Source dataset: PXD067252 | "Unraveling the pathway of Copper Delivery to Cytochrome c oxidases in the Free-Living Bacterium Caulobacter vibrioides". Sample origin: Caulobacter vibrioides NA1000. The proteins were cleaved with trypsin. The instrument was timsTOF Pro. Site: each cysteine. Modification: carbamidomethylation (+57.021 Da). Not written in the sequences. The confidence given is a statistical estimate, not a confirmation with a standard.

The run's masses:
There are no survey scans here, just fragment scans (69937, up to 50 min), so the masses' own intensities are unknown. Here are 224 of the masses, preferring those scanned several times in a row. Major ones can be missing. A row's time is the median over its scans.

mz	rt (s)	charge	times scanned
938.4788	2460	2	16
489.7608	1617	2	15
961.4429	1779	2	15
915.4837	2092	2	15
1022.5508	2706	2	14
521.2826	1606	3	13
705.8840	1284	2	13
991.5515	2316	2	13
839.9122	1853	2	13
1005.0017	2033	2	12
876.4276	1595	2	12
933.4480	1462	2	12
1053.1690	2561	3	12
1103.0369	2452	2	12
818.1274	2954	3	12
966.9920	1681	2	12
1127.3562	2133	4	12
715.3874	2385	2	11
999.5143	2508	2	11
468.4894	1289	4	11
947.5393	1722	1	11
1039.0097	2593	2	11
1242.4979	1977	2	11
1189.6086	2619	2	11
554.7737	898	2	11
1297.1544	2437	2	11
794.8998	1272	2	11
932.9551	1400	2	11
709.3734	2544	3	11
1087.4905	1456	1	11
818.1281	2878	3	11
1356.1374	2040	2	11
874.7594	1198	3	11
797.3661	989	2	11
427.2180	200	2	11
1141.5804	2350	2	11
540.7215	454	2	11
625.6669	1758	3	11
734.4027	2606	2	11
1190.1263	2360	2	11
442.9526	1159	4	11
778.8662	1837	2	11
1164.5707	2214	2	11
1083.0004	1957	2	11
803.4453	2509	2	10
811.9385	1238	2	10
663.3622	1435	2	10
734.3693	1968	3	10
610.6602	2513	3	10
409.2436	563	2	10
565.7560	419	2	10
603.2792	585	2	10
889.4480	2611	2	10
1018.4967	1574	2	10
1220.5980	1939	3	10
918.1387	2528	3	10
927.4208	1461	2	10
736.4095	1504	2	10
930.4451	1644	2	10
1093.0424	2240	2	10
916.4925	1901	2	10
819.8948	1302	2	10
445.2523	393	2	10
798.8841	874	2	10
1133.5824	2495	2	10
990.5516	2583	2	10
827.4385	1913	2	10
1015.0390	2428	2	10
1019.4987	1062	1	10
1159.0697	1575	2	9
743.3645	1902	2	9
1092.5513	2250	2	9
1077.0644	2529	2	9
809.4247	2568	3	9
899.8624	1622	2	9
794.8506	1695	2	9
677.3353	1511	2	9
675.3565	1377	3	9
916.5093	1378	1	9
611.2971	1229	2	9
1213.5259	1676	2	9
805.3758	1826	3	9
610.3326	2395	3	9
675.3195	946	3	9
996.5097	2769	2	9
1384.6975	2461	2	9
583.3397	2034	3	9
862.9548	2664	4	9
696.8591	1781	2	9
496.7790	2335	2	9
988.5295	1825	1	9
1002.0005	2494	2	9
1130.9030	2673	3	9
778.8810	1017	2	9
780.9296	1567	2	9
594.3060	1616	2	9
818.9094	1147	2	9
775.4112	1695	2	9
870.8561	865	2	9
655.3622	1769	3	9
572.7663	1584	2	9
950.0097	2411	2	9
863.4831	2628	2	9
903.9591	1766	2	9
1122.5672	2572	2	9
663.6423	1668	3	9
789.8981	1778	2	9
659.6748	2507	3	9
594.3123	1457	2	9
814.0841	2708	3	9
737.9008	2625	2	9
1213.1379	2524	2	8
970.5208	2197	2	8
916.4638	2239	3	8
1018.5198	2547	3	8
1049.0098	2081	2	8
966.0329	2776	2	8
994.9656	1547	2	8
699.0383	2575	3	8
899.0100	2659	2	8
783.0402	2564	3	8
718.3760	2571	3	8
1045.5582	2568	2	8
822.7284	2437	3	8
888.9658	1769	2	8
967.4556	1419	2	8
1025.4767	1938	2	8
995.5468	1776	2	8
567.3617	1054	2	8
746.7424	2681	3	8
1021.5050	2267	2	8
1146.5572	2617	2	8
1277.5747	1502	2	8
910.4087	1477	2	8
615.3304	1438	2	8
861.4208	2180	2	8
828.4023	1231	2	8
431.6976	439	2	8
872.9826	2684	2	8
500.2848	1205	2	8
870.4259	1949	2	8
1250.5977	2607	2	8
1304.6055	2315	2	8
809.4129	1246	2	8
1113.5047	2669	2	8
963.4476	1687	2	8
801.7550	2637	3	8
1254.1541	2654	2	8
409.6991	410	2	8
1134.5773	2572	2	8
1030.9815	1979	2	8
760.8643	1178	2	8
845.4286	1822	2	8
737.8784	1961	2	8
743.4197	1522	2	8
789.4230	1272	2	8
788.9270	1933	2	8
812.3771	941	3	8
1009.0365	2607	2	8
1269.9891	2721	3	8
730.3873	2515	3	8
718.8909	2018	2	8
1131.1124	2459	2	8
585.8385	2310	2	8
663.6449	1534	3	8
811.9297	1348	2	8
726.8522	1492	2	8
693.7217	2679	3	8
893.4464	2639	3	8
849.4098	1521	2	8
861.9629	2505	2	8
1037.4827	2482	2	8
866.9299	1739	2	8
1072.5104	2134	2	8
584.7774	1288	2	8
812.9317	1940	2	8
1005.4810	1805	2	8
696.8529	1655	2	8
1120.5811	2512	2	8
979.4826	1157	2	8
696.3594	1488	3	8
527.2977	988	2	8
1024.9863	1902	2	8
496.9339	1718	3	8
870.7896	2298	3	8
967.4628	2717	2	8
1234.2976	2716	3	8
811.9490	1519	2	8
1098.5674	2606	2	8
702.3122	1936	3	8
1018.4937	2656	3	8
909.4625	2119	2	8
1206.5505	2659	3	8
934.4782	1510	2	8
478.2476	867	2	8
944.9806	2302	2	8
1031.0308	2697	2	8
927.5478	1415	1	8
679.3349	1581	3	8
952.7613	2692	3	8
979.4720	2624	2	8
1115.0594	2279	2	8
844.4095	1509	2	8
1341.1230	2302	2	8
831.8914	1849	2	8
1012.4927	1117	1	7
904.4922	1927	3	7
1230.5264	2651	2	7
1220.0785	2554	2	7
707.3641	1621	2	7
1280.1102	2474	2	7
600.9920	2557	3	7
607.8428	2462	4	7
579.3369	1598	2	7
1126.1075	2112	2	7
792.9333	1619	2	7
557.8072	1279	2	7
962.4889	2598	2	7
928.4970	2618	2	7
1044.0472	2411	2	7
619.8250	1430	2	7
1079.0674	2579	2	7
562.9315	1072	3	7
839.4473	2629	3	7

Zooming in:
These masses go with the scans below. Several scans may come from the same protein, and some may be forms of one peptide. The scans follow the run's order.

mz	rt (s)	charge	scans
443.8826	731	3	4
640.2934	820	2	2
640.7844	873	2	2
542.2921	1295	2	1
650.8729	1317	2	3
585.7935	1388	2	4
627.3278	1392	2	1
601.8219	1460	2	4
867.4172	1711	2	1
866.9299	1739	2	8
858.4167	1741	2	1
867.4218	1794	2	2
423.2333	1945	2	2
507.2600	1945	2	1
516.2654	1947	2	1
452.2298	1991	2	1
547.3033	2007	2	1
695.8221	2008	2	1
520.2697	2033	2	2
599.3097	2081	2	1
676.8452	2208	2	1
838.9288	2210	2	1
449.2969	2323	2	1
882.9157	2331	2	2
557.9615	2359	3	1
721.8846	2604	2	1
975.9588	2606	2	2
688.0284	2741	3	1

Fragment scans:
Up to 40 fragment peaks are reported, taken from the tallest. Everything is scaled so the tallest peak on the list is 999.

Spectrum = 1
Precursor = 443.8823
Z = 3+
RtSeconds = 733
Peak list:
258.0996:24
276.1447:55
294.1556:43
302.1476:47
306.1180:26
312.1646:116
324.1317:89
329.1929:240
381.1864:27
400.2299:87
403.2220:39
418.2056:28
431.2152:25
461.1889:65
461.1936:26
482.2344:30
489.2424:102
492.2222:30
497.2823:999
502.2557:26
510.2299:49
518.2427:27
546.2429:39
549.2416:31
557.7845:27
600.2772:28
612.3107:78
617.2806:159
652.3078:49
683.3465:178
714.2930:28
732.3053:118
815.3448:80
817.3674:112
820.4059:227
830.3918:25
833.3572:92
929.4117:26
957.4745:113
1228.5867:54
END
Fragment ions: 329.1929 y3, 400.2299 y4, 497.2823 y5, 612.3107 y6, 683.3465 y7, 820.4059 y8, 1228.5867 y12, 510.2299 b5, 833.3572 b8, 312.1646 y3-NH3, 492.2222 b5-H2O, 815.3448 b8-H2O, 482.2344 a5, 294.1556 internal GVH, 324.1317 internal HAD, 431.2152 internal GVHH, 461.1889 internal HHAD
Matches: {"TN[Deamidated]GVHHADPAPGR": "95%"}

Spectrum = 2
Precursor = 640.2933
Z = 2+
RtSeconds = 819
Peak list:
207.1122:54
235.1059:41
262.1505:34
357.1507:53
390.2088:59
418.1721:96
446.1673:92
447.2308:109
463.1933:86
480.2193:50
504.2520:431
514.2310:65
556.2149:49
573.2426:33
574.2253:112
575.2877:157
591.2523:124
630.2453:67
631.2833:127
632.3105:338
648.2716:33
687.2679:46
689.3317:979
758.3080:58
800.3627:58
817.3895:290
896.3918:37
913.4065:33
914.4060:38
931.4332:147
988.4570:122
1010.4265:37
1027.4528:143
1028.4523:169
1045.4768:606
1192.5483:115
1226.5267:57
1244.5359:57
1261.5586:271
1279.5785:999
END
Fragment ions: 262.1505 y2, 390.2088 y4, 447.2308 y5, 504.2520 y6, 575.2877 y7, 632.3105 y8, 689.3317 y9, 817.3895 y10, 931.4332 y11, 988.4570 y12, 1045.4768 y13, 1192.5483 y14, 235.1059 b2, 463.1933 b5, 591.2523 b6, 648.2716 b7, 800.3627 y10-NH3, 914.4060 y11-NH3, 1028.4523 y13-NH3, 514.2310 y13-H2O++, 446.1673 b5-NH3, 573.2426 b6-H2O, 574.2253 b6-NH3, 207.1122 a2, 631.2833 prec-H2O++, 1279.5785 prec, 357.1507 internal GGNQ
Matches: {"SFGGNQGGAGGGASR": "99%"}

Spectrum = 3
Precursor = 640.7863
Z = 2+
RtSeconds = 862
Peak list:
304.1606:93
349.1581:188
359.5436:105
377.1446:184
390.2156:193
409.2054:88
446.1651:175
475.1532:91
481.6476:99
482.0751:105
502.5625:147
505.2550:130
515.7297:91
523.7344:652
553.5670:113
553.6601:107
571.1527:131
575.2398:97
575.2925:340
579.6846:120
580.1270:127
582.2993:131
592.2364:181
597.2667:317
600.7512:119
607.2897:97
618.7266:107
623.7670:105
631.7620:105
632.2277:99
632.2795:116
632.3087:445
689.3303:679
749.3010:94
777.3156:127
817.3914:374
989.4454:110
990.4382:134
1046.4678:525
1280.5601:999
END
Relative to scan 2, the neutral mass is about 0.99 Da heavier. Recurring here: that scan's y4, y7, y8, y9 and y10. Moved by the same mass: scan 2's b6 to 592.2364, y12 to 989.4454, y13 to 1046.4678.
Fragment ions: 390.2156 y4, 575.2925 y7, 632.3087 y8, 689.3303 y9, 817.3914 y10, 409.2054 y10++, 989.4454 y12, 1046.4678 y13, 523.7344 y13++, 597.2667 y14++, 592.2364 b6, 777.3156 b9, 446.1651 b5-H2O, 632.2277 b7-NH3, 632.2795 prec-NH3++, 1280.5601 prec, 377.1446 internal FGGN[Deamidated]
Matches: {"SFGGN[Deamidated]QGGAGGGASR": "98%"}

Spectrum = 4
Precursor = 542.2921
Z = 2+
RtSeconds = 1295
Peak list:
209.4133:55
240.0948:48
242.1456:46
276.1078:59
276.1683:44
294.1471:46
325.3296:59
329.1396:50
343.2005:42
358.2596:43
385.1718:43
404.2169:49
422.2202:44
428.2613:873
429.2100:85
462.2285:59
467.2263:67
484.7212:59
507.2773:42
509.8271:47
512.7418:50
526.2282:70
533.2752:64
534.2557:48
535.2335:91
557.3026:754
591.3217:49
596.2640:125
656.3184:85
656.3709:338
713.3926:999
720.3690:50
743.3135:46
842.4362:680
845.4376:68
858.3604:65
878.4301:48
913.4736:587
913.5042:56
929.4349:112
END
Fragment ions: 428.2613 y4, 557.3026 y5, 656.3709 y6, 713.3926 y7, 842.4362 y8, 913.4736 y9, 242.1456 b3, 656.3184 b7
Matches: {"AVAEGVEPVGR": "99%"}

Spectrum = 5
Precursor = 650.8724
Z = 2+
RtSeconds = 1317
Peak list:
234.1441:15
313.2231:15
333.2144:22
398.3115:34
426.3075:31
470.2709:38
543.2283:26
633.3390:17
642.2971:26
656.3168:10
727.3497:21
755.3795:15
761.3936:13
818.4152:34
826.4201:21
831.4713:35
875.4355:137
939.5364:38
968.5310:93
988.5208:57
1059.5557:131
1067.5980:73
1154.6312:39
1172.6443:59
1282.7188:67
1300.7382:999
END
Fragment ions: 234.1441 y2, 333.2144 y3, 470.2709 y4, 633.3390 y5, 761.3936 y7, 818.4152 y8, 875.4355 y9, 988.5208 y10, 1059.5557 y11, 1172.6443 y12, 313.2231 b3, 426.3075 b4, 831.4713 b9, 968.5310 b10, 1067.5980 b11, 1154.6312 b12, 398.3115 a4, 1300.7382 prec
Matches: {"KIALGGGAYHVSK": "99%"}

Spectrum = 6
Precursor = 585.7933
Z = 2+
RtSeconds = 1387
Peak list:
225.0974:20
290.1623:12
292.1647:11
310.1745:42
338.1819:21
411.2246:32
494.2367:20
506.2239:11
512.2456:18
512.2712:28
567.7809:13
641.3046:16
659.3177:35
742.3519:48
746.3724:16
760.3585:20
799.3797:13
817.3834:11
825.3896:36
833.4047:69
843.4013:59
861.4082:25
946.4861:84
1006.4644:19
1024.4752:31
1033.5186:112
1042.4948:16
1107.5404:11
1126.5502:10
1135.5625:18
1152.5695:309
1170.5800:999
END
Fragment ions: 310.1745 y2, 411.2246 y3, 512.2712 y4, 746.3724 y6, 833.4047 y7, 946.4861 y8, 1033.5186 y9, 225.0974 b2, 338.1819 b3, 512.2456 b5, 659.3177 b6, 760.3585 b7, 861.4082 b8, 1024.4752 b9, 292.1647 y2-H2O, 494.2367 b5-H2O, 641.3046 b6-H2O, 742.3519 b7-H2O, 843.4013 b8-H2O, 1006.4644 b9-H2O, 1170.5800 prec
Matches: {"HSISSFTTYK": "99%"}

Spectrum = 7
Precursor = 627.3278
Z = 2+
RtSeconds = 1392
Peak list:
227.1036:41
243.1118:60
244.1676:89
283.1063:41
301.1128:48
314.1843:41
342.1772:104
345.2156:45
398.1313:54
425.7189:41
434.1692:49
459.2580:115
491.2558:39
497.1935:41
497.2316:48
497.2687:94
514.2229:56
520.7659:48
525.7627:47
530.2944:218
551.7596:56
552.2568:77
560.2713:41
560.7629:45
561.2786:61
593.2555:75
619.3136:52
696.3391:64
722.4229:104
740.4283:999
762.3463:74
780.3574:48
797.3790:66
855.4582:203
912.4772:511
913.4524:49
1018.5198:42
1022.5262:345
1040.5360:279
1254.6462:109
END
Fragment ions: 244.1676 y2, 345.2156 y3, 459.2580 y4, 530.2944 y5, 740.4283 y7, 855.4582 y8, 912.4772 y9, 1040.5360 y10, 520.7659 y10++, 342.1772 b3, 514.2229 b5, 722.4229 y7-H2O, 1022.5262 y10-H2O, 497.1935 b5-NH3, 314.1843 a3, 301.1128 internal QGD, 497.2687 internal PLANT
Matches: {"VNQGDPLANTPK": "99%"}

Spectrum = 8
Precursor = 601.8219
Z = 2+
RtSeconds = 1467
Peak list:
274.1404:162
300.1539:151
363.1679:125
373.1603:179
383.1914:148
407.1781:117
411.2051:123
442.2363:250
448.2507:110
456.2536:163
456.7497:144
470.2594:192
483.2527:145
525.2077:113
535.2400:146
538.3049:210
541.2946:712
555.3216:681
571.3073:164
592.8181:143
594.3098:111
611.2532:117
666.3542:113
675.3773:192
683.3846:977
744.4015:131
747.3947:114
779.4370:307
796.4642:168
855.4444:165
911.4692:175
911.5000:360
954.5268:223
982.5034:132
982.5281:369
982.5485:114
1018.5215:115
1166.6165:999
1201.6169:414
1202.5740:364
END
Fragment ions: 407.1781 y4, 442.2363 b4, 555.3216 b5, 683.3846 b6, 796.4642 b7, 911.5000 b8, 456.2536 b8++, 982.5281 b9, 274.1404 y3-H2O, 538.3049 b5-NH3, 666.3542 b6-NH3, 779.4370 b7-NH3, 483.2527 b9-NH3++, 592.8181 prec-H2O++, 300.1539 internal IDA, 470.2594 internal IQID
Matches: {"KNAQIQIDATT": "99%"}

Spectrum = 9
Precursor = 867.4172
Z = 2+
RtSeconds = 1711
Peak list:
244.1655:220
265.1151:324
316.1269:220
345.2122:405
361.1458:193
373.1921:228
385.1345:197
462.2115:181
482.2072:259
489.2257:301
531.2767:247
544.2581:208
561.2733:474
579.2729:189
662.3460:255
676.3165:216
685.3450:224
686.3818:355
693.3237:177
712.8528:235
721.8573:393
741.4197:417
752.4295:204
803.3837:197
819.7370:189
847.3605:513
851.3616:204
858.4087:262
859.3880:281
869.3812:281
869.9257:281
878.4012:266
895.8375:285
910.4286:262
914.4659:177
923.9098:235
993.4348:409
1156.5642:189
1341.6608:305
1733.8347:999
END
Fragment ions: 244.1655 y2, 345.2122 y3, 531.2767 y5, 741.4197 y7, 1341.6608 y13, 721.8573 y14++, 803.3837 y15++, 579.2729 b6, 693.3237 b7, 878.4012 b9, 993.4348 b10, 712.8528 y14-H2O++, 561.2733 b6-H2O, 858.4087 prec-H2O++, 1733.8347 prec
Matches: {"GAYTSVNQGDPLAN[Deamidated]TPK": "98%"}

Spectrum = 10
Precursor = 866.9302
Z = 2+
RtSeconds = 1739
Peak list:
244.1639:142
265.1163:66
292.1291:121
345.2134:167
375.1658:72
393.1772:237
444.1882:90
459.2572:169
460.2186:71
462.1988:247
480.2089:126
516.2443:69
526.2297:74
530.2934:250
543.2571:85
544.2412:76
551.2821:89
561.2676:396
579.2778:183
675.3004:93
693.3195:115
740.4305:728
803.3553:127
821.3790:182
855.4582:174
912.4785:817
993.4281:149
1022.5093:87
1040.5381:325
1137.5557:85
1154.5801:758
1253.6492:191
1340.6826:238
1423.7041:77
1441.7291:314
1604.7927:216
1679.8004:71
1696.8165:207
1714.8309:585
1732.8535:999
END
Relative to scan 9, this peptide measures about 0.97 Da lighter. The peaks in common include scan 9's b6, b7, b10, y2 and y3. Moved by the same mass: that scan's y5 to 530.2934, y7 to 740.4305, y13 to 1340.6826.
Fragment ions: 244.1639 y2, 345.2134 y3, 459.2572 y4, 530.2934 y5, 740.4305 y7, 855.4582 y8, 912.4785 y9, 1040.5381 y10, 1154.5801 y11, 1253.6492 y12, 1340.6826 y13, 1441.7291 y14, 1604.7927 y15, 292.1291 b3, 393.1772 b4, 480.2089 b5, 579.2778 b6, 693.3195 b7, 821.3790 b8, 993.4281 b10, 1137.5557 y11-NH3, 375.1658 b4-H2O, 462.1988 b5-H2O, 561.2676 b6-H2O, 551.2821 a6, 1732.8535 prec, 265.1163 internal YT
Matches: {"GAYTSVNQGDPLANTPK": "99%"}

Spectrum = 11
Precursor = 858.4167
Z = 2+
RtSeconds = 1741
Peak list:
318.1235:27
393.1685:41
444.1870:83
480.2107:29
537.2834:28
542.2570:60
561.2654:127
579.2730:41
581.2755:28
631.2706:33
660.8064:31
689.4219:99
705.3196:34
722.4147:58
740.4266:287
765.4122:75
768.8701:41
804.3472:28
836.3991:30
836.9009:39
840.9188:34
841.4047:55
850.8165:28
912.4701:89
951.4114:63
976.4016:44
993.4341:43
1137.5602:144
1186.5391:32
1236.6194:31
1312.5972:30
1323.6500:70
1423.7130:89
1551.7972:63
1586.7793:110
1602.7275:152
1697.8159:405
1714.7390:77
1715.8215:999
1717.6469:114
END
Fragment ions: 740.4266 y7, 912.4701 y9, 1137.5602 y11, 1236.6194 y12, 1323.6500 y13, 480.2107 b5, 579.2730 b6, 804.3472 b8, 976.4016 b10, 1186.5391 b12, 722.4147 y7-H2O, 561.2654 b6-H2O, 1715.8215 prec
Matches: {"GAYTSVN[Ammonia-loss]QGDPLANTPK": "25%", "GAYTSVNQ[Ammonia-loss]GDPLANTPK": "15%"}

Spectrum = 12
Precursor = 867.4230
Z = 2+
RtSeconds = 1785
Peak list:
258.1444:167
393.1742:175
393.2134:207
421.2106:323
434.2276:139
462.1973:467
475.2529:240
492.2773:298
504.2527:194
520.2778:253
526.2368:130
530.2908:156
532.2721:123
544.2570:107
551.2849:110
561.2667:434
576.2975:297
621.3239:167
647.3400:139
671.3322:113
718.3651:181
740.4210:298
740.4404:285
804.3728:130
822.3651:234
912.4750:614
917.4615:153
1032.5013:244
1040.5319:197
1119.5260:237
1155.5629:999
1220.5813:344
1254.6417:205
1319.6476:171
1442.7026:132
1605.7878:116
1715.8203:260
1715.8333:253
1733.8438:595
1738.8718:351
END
Relative to scan 10, the neutral mass is about 0.99 Da heavier. Shared peaks include scan 10's b4, y5, y7, y9 and y10. Shifted by that mass: scan 10's b8 to 822.3651, y11 to 1155.5629, y12 to 1254.6417, y14 to 1442.7026, y15 to 1605.7878.
Fragment ions: 530.2908 y5, 740.4210 y7, 912.4750 y9, 1040.5319 y10, 1155.5629 y11, 1254.6417 y12, 671.3322 y13++, 1442.7026 y14, 1605.7878 y15, 393.1742 b4, 822.3651 b8, 462.1973 b5-H2O, 561.2667 b6-H2O
Matches: {"GAYTSVN[Deamidated]QGDPLANTPK": "98%"}

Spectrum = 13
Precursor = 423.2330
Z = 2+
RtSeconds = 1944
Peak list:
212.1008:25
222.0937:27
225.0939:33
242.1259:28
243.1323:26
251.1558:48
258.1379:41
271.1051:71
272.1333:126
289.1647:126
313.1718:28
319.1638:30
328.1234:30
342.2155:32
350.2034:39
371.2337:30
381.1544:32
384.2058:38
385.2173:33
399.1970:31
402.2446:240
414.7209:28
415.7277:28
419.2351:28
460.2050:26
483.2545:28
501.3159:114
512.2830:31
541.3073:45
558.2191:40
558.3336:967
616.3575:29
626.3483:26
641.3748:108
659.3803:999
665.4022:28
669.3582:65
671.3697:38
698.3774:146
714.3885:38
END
Fragment ions: 289.1647 y2, 402.2446 y3, 501.3159 y4, 251.1558 y4++, 558.3336 y5, 659.3803 y6, 272.1333 y2-NH3, 385.2173 y3-NH3, 541.3073 y5-NH3, 641.3748 y6-H2O, 414.7209 prec-NH3++
Matches: {"WTGVINR": "99%"}

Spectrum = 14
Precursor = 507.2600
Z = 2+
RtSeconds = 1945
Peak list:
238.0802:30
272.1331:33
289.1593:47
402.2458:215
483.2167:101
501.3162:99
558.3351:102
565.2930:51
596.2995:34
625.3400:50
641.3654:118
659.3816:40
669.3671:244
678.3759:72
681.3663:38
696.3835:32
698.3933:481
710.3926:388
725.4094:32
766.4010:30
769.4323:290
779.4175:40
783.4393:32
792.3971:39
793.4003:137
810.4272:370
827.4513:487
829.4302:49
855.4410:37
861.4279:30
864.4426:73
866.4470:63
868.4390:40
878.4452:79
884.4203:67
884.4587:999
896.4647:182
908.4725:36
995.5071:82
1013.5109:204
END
Compared with scan 13, the neutral mass is about 168.05 Da heavier. Shared peaks include that scan's y2, y3, y4 and y5. Shifted by that mass: scan 13's y6 to 827.4513 (y7 here).
Fragment ions: 289.1593 y2, 402.2458 y3, 501.3162 y4, 558.3351 y5, 641.3654 y6, 827.4513 y7, 272.1331 y2-NH3, 810.4272 y7-NH3, 1013.5109 prec
Matches: {"DAWT[Dehydrated]GVINR": "85%"}

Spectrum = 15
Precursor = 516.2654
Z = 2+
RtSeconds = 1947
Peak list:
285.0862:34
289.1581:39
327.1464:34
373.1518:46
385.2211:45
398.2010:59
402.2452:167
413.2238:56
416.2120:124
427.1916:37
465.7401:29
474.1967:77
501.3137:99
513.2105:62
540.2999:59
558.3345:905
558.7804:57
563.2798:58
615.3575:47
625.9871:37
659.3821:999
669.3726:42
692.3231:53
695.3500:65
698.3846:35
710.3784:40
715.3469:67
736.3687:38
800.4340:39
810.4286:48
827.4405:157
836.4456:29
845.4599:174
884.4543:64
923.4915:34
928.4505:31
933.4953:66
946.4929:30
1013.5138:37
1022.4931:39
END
Relative to scan 14, the neutral mass is about 18.01 Da heavier. Recurring here: scan 14's y2, y3, y4 and y5. Shifted by that mass: scan 14's y6 to 659.3821, y7 to 845.4599.
Fragment ions: 289.1581 y2, 402.2452 y3, 501.3137 y4, 558.3345 y5, 659.3821 y6, 845.4599 y7, 373.1518 b3, 474.1967 b4, 385.2211 y3-NH3, 513.2105 b5-H2O
Matches: {"DAWTGVINR": "99%"}
Likely also present: WDEIKPQVHHVEFPDGK (4+), giving 416.2120 y4, 563.2798 y5, 692.3231 y6, 928.4505 y8

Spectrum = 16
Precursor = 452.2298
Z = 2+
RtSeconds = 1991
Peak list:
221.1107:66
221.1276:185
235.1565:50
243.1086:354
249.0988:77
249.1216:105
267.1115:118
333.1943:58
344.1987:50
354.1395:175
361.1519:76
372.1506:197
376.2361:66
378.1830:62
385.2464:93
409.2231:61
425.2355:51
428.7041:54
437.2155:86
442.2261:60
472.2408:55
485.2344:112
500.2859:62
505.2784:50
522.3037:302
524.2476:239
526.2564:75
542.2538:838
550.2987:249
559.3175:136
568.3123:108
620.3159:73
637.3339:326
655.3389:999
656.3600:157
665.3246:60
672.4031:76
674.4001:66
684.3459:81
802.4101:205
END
Fragment ions: 243.1086 y2, 372.1506 y3, 485.2344 y4, 542.2538 y5, 655.3389 y6, 802.4101 y7, 249.1216 b2, 354.1395 y3-H2O, 524.2476 y5-H2O, 637.3339 y6-H2O, 344.1987 b3-H2O, 221.1276 a2, 437.2155 internal GLEH
Matches: {"TFLGLEHS": "99%"}

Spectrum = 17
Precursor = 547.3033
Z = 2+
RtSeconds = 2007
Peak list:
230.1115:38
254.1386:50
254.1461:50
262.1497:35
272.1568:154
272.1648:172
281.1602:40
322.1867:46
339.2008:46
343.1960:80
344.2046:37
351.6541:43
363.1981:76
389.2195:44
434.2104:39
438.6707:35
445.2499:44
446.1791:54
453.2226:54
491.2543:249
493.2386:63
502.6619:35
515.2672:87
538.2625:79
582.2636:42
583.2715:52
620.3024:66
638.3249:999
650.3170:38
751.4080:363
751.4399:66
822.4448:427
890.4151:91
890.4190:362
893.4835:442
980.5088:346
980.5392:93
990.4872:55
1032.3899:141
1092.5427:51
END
Fragment ions: 262.1497 y2, 363.1981 y3, 491.2543 y4, 638.3249 y5, 751.4080 y6, 822.4448 y7, 893.4835 y8, 980.5088 y9, 272.1568 b3, 343.1960 b4, 254.1461 b3-H2O, 230.1115 internal QT, 389.2195 internal LFQ
Matches: {"LSAALFQTSR": "99%"}

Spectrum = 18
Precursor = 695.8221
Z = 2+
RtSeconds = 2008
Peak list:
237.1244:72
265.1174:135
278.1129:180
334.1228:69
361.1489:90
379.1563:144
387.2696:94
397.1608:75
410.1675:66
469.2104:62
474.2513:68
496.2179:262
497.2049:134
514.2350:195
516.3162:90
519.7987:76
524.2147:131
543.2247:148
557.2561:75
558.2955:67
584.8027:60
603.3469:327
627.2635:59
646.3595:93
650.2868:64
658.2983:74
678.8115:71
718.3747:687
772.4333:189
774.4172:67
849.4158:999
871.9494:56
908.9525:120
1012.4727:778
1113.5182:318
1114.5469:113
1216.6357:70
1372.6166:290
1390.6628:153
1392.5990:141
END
Fragment ions: 387.2696 y3, 516.3162 y4, 603.3469 y5, 718.3747 y6, 849.4158 y7, 1012.4727 y8, 1113.5182 y9, 557.2561 y9++, 278.1129 b3, 379.1563 b4, 658.2983 y11-H2O++, 361.1489 b4-H2O, 524.2147 b5-H2O, 237.1244 internal YT-CO, 265.1174 internal YT
Matches: {"GGYTYMDSELVR": "99%"}

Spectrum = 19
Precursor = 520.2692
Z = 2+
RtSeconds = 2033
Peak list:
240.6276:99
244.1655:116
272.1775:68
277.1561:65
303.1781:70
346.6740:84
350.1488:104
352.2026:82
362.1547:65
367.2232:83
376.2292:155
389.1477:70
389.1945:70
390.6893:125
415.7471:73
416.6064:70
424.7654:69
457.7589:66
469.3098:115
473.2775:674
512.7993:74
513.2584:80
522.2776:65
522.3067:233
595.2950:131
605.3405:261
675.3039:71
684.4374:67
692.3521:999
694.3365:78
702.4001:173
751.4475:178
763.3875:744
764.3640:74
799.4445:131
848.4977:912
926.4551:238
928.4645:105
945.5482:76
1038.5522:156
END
Fragment ions: 595.2950 y4, 692.3521 y5, 346.6740 y5++, 763.3875 y6, 926.4551 y7, 277.1561 b2
Matches: {"IYAPAYWR": "99%"}

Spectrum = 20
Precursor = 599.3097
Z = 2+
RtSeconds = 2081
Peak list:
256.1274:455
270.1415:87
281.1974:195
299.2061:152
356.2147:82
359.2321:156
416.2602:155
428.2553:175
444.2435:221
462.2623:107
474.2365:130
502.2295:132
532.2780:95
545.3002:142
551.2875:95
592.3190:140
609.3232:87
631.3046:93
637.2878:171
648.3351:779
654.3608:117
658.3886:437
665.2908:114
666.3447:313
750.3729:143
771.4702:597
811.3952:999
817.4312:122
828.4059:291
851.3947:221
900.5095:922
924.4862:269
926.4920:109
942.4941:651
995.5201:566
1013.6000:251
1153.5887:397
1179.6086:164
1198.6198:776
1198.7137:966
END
Fragment ions: 444.2435 y4, 648.3351 y6, 811.3952 y7, 924.4862 y8, 995.5201 y9, 631.3046 y6-NH3, 256.1274 b3-H2O, 532.2780 b5-H2O, 851.3947 b8-H2O
Matches: {"TTALYGFDT[Dehydrated]VK": "35%", "TTALYGFD[Dehydrated]TVK": "30%"}

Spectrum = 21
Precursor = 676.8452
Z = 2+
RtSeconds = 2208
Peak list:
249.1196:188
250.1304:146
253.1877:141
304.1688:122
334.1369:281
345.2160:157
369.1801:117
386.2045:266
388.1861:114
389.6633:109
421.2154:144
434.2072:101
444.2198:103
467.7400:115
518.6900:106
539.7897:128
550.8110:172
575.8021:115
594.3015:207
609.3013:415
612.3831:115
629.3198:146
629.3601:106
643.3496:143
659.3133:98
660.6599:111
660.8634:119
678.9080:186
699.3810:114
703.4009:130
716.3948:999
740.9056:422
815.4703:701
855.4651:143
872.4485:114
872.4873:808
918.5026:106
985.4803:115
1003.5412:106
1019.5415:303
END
Fragment ions: 345.2160 y3, 629.3601 y6, 716.3948 y7, 815.4703 y8, 872.4873 y9, 1019.5415 y10, 334.1369 b3, 699.3810 y7-NH3, 855.4651 y9-NH3, 304.1688 internal FGV, 386.2045 internal GNIT
Matches: {"GFEFGVSGNITPK": "99%"}

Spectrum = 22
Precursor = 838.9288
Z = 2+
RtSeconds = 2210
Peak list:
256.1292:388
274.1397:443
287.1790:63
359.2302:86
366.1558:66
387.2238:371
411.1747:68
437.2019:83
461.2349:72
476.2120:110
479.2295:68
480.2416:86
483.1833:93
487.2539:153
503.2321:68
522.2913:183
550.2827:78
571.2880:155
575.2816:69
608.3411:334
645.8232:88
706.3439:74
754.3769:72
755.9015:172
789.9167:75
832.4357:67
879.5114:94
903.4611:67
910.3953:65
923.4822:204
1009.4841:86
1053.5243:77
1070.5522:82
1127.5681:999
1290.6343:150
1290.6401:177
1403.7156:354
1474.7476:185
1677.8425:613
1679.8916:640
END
Fragment ions: 480.2416 y4, 608.3411 y5, 923.4822 y8, 1070.5522 y9, 1127.5681 y10, 1290.6343 y11, 645.8232 y11++, 1403.7156 y12, 1474.7476 y13, 274.1397 b3, 387.2238 b4, 550.2827 b5, 754.3769 b7, 1053.5243 y9-NH3, 256.1292 b3-H2O, 359.2302 a4, 522.2913 a5, 483.1833 internal YGFD
Matches: {"TTALYGFDTVKFGEK": "99%"}

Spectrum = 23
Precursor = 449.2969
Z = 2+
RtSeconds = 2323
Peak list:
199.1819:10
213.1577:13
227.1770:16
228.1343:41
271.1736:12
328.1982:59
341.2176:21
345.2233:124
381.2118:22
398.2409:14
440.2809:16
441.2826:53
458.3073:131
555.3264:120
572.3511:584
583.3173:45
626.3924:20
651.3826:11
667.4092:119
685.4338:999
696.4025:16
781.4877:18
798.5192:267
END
Fragment ions: 345.2233 y3, 458.3073 y4, 572.3511 y5, 685.4338 y6, 798.5192 y7, 213.1577 b2, 440.2809 b4, 271.1736 y2-NH3, 328.1982 y3-NH3, 441.2826 y4-NH3, 555.3264 y5-NH3, 781.4877 y7-NH3, 199.1819 internal LL-CO, 227.1770 internal LL, 228.1343 internal LN, 341.2176 internal LLN, 398.2409 internal LNLG
Matches: {"VLLNLGLR": "99%"}

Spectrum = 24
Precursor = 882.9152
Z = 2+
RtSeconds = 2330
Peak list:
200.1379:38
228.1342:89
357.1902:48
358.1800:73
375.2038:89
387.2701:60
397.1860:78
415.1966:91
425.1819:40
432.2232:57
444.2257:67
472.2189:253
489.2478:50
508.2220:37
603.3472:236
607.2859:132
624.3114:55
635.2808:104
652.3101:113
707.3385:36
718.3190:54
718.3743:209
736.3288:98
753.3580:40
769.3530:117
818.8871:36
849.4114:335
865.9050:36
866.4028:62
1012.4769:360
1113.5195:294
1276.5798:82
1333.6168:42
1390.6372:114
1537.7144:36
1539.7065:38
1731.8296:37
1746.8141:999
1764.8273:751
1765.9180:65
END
Compared with scan 18, this peptide measures about 374.19 Da heavier. The peaks in common include that scan's y3, y5, y6, y7, y8 and y9. Shifted by that mass: that scan's b3 to 652.3101 (b6 here), b4 to 753.3580 (b7 here).
Fragment ions: 387.2701 y3, 603.3472 y5, 718.3743 y6, 849.4114 y7, 1012.4769 y8, 1113.5195 y9, 1276.5798 y10, 1333.6168 y11, 1390.6372 y12, 1537.7144 y13, 769.3530 y13++, 818.8871 y14++, 228.1342 b2, 375.2038 b3, 432.2232 b4, 489.2478 b5, 652.3101 b6, 753.3580 b7, 357.1902 b3-H2O, 358.1800 b3-NH3, 415.1966 b4-NH3, 472.2189 b5-NH3, 635.2808 b6-NH3, 736.3288 b7-NH3, 200.1379 a2, 624.3114 a6, 1764.8273 prec, 425.1819 internal FGGY
Matches: {"QVFGGYTYMDSELVR": "99%"}

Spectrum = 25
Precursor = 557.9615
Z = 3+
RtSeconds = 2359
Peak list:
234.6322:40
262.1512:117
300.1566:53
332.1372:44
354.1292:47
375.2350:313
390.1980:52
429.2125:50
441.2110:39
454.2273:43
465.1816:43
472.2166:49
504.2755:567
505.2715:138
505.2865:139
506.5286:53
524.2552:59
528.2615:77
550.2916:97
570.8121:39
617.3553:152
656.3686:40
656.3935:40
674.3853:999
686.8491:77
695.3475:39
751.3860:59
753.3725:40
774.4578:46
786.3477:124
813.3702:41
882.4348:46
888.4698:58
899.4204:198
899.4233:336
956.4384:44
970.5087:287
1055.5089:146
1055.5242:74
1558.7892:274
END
Fragment ions: 262.1512 y2, 375.2350 y3, 504.2755 y4, 617.3553 y5, 674.3853 y6, 888.4698 y8, 751.3860 y13++, 1558.7892 y14, 550.2916 b5, 899.4233 b8, 1055.5089 b10, 528.2615 b10++, 656.3686 y6-H2O, 441.2110 b8-H2O++, 300.1566 internal GLE
Matches: {"LGLEHSFDVGLELSR": "99%"}

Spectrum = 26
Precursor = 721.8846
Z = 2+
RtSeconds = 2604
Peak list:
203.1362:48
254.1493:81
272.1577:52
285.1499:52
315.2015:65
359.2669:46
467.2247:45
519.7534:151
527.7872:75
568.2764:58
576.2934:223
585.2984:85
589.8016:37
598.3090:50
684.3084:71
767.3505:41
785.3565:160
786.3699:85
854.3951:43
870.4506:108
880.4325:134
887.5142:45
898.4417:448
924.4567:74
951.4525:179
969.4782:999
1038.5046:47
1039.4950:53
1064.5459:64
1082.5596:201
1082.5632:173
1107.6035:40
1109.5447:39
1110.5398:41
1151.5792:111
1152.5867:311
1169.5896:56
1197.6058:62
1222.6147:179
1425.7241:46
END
Fragment ions: 203.1362 y2, 684.3084 b6, 785.3565 b7, 898.4417 b8, 969.4782 b9, 1082.5632 b10, 1169.5896 b11, 585.2984 b11++, 767.3505 b7-H2O, 880.4325 b8-H2O, 1064.5459 b10-H2O, 1151.5792 b11-H2O, 576.2934 b11-H2O++, 1222.6147 b12-H2O, 870.4506 a8, 254.1493 internal ALS-H2O, 272.1577 internal ALS, 467.2247 internal HDTL
Matches: {"ANVFHDTLALSAAL": "99%"}

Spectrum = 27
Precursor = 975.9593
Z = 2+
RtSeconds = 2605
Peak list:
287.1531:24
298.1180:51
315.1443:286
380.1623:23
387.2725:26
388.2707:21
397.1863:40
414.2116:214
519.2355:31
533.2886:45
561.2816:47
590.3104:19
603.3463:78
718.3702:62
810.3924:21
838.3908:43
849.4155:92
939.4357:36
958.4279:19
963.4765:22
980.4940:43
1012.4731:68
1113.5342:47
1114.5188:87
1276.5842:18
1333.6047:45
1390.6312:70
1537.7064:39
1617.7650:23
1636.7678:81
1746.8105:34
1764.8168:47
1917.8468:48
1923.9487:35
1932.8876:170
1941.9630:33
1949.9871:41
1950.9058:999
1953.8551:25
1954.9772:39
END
Compared with scan 24, this peptide measures about 186.09 Da heavier. Shared peaks include scan 24's y6, y7, y8, y9, y10, y11, y12 and y13. Moved by the same mass: scan 24's b2 to 414.2116 (b3 here), b3 to 561.2816 (b4 here), b6 to 838.3908 (b7 here), b7 to 939.4357 (b8 here).
Fragment ions: 387.2725 y3, 603.3463 y5, 718.3702 y6, 849.4155 y7, 1012.4731 y8, 1113.5342 y9, 1276.5842 y10, 1333.6047 y11, 1390.6312 y12, 1537.7064 y13, 1636.7678 y14, 1764.8168 y15, 315.1443 b2, 414.2116 b3, 561.2816 b4, 838.3908 b7, 939.4357 b8, 1746.8105 y15-H2O, 298.1180 b2-NH3, 397.1863 b3-NH3, 287.1531 a2, 533.2886 a4, 810.3924 a7, 1950.9058 prec
Matches: {"WQVFGGYTYMDSELVR": "99%"}

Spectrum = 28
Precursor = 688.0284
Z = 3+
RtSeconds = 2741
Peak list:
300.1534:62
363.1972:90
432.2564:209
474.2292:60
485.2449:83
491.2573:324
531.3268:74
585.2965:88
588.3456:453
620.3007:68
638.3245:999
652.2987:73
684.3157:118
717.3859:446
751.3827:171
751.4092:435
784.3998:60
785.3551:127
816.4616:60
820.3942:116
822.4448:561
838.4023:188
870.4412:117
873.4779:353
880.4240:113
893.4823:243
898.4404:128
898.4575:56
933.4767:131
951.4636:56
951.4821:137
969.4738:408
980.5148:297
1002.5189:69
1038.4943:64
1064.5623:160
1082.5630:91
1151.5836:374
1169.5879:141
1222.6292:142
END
Against scan 26, the neutral mass is about 619.31 Da heavier. The peaks in common include that scan's b6, b7, b8, b9, b10, b11 and b11++. Shifted by that mass: that scan's y2 to 822.4448 (y7 here).
Fragment ions: 363.1972 y3, 491.2573 y4, 638.3245 y5, 751.4092 y6, 822.4448 y7, 893.4823 y8, 980.5148 y9, 684.3157 b6, 785.3551 b7, 898.4404 b8, 969.4738 b9, 485.2449 b9++, 1082.5630 b10, 1169.5879 b11, 585.2965 b11++, 474.2292 y4-NH3, 880.4240 b8-H2O, 951.4636 b9-H2O, 1064.5623 b10-H2O, 1151.5836 b11-H2O, 1222.6292 b12-H2O, 870.4412 a8
Matches: {"ANVFHDTLALSAALFQTSR": "99%"}

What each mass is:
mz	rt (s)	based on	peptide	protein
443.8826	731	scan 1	TN[Deamidated]GVHHADPAPGR	TonB-dependent receptor (A0A0H3C5S7)
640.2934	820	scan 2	SFGGNQGGAGGGASR	TonB-dependent receptor (A0A0H3C5S7)
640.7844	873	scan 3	SFGGN[Deamidated]QGGAGGGASR	TonB-dependent receptor (A0A0H3C5S7)
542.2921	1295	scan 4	AVAEGVEPVGR	Glyoxalase family protein (A0A0H3CA53)
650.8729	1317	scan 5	KIALGGGAYHVSK	TonB-dependent receptor (A0A0H3C5S7)
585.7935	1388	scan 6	HSISSFTTYK	TonB-dependent receptor (A0A0H3C5S7)
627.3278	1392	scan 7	VNQGDPLANTPK	TonB-dependent receptor (A0A0H3C5S7)
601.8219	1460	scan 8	KNAQIQIDATT	TonB-dependent receptor (A0A0H3C5S7)
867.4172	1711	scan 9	GAYTSVNQGDPLAN[Deamidated]TPK	TonB-dependent receptor (A0A0H3C5S7)
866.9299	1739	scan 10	GAYTSVNQGDPLANTPK	TonB-dependent receptor (A0A0H3C5S7)
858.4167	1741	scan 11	GAYTSVN[Ammonia-loss]QGDPLANTPK (only a guess)	TonB-dependent receptor (A0A0H3C5S7), if the peptide is right
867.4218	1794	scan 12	GAYTSVN[Deamidated]QGDPLANTPK	TonB-dependent receptor (A0A0H3C5S7)
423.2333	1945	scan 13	WTGVINR	TonB-dependent receptor (A0A0H3C5S7)
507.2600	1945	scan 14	DAWT[Dehydrated]GVINR	TonB-dependent receptor (A0A0H3C5S7)
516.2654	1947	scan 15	DAWTGVINR	TonB-dependent receptor (A0A0H3C5S7)
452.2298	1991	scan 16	TFLGLEHS	TonB-dependent receptor (A0A0H3C5S7)
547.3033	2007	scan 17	LSAALFQTSR	TonB-dependent receptor (A0A0H3C5S7)
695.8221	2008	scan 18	GGYTYMDSELVR	TonB-dependent receptor (A0A0H3C5S7)
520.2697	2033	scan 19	IYAPAYWR	TonB-dependent receptor (A0A0H3C5S7)
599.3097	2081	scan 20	TTALYGFDT[Dehydrated]VK (only a guess)	TonB-dependent receptor (A0A0H3C5S7), if the peptide is right
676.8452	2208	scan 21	GFEFGVSGNITPK	TonB-dependent receptor (A0A0H3C5S7)
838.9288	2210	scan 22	TTALYGFDTVKFGEK	TonB-dependent receptor (A0A0H3C5S7)
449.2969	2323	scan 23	VLLNLGLR	TonB-dependent receptor (A0A0H3C5S7)
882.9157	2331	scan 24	QVFGGYTYMDSELVR	TonB-dependent receptor (A0A0H3C5S7)
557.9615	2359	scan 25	LGLEHSFDVGLELSR	TonB-dependent receptor (A0A0H3C5S7)
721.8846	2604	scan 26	ANVFHDTLALSAAL	TonB-dependent receptor (A0A0H3C5S7)
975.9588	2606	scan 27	WQVFGGYTYMDSELVR	TonB-dependent receptor (A0A0H3C5S7)
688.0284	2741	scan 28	ANVFHDTLALSAALFQTSR	TonB-dependent receptor (A0A0H3C5S7)

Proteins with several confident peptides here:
- Scans 1, 2, 3, 5, 6, 7, 8, 9, 10, 12, 13, 14, 15, 16, 17, 18, 19, 21, 22, 23, 24, 25, 26, 27 and 28: 21 peptides of TonB-dependent receptor (CCNA_00028, A0A0H3C5S7). These scans cover residues 384-400, 447-455, 465-487, 586-615, 626-681, 685-720 and 751-763 of its 773 residues. Scans 11 and 20 may belong here too.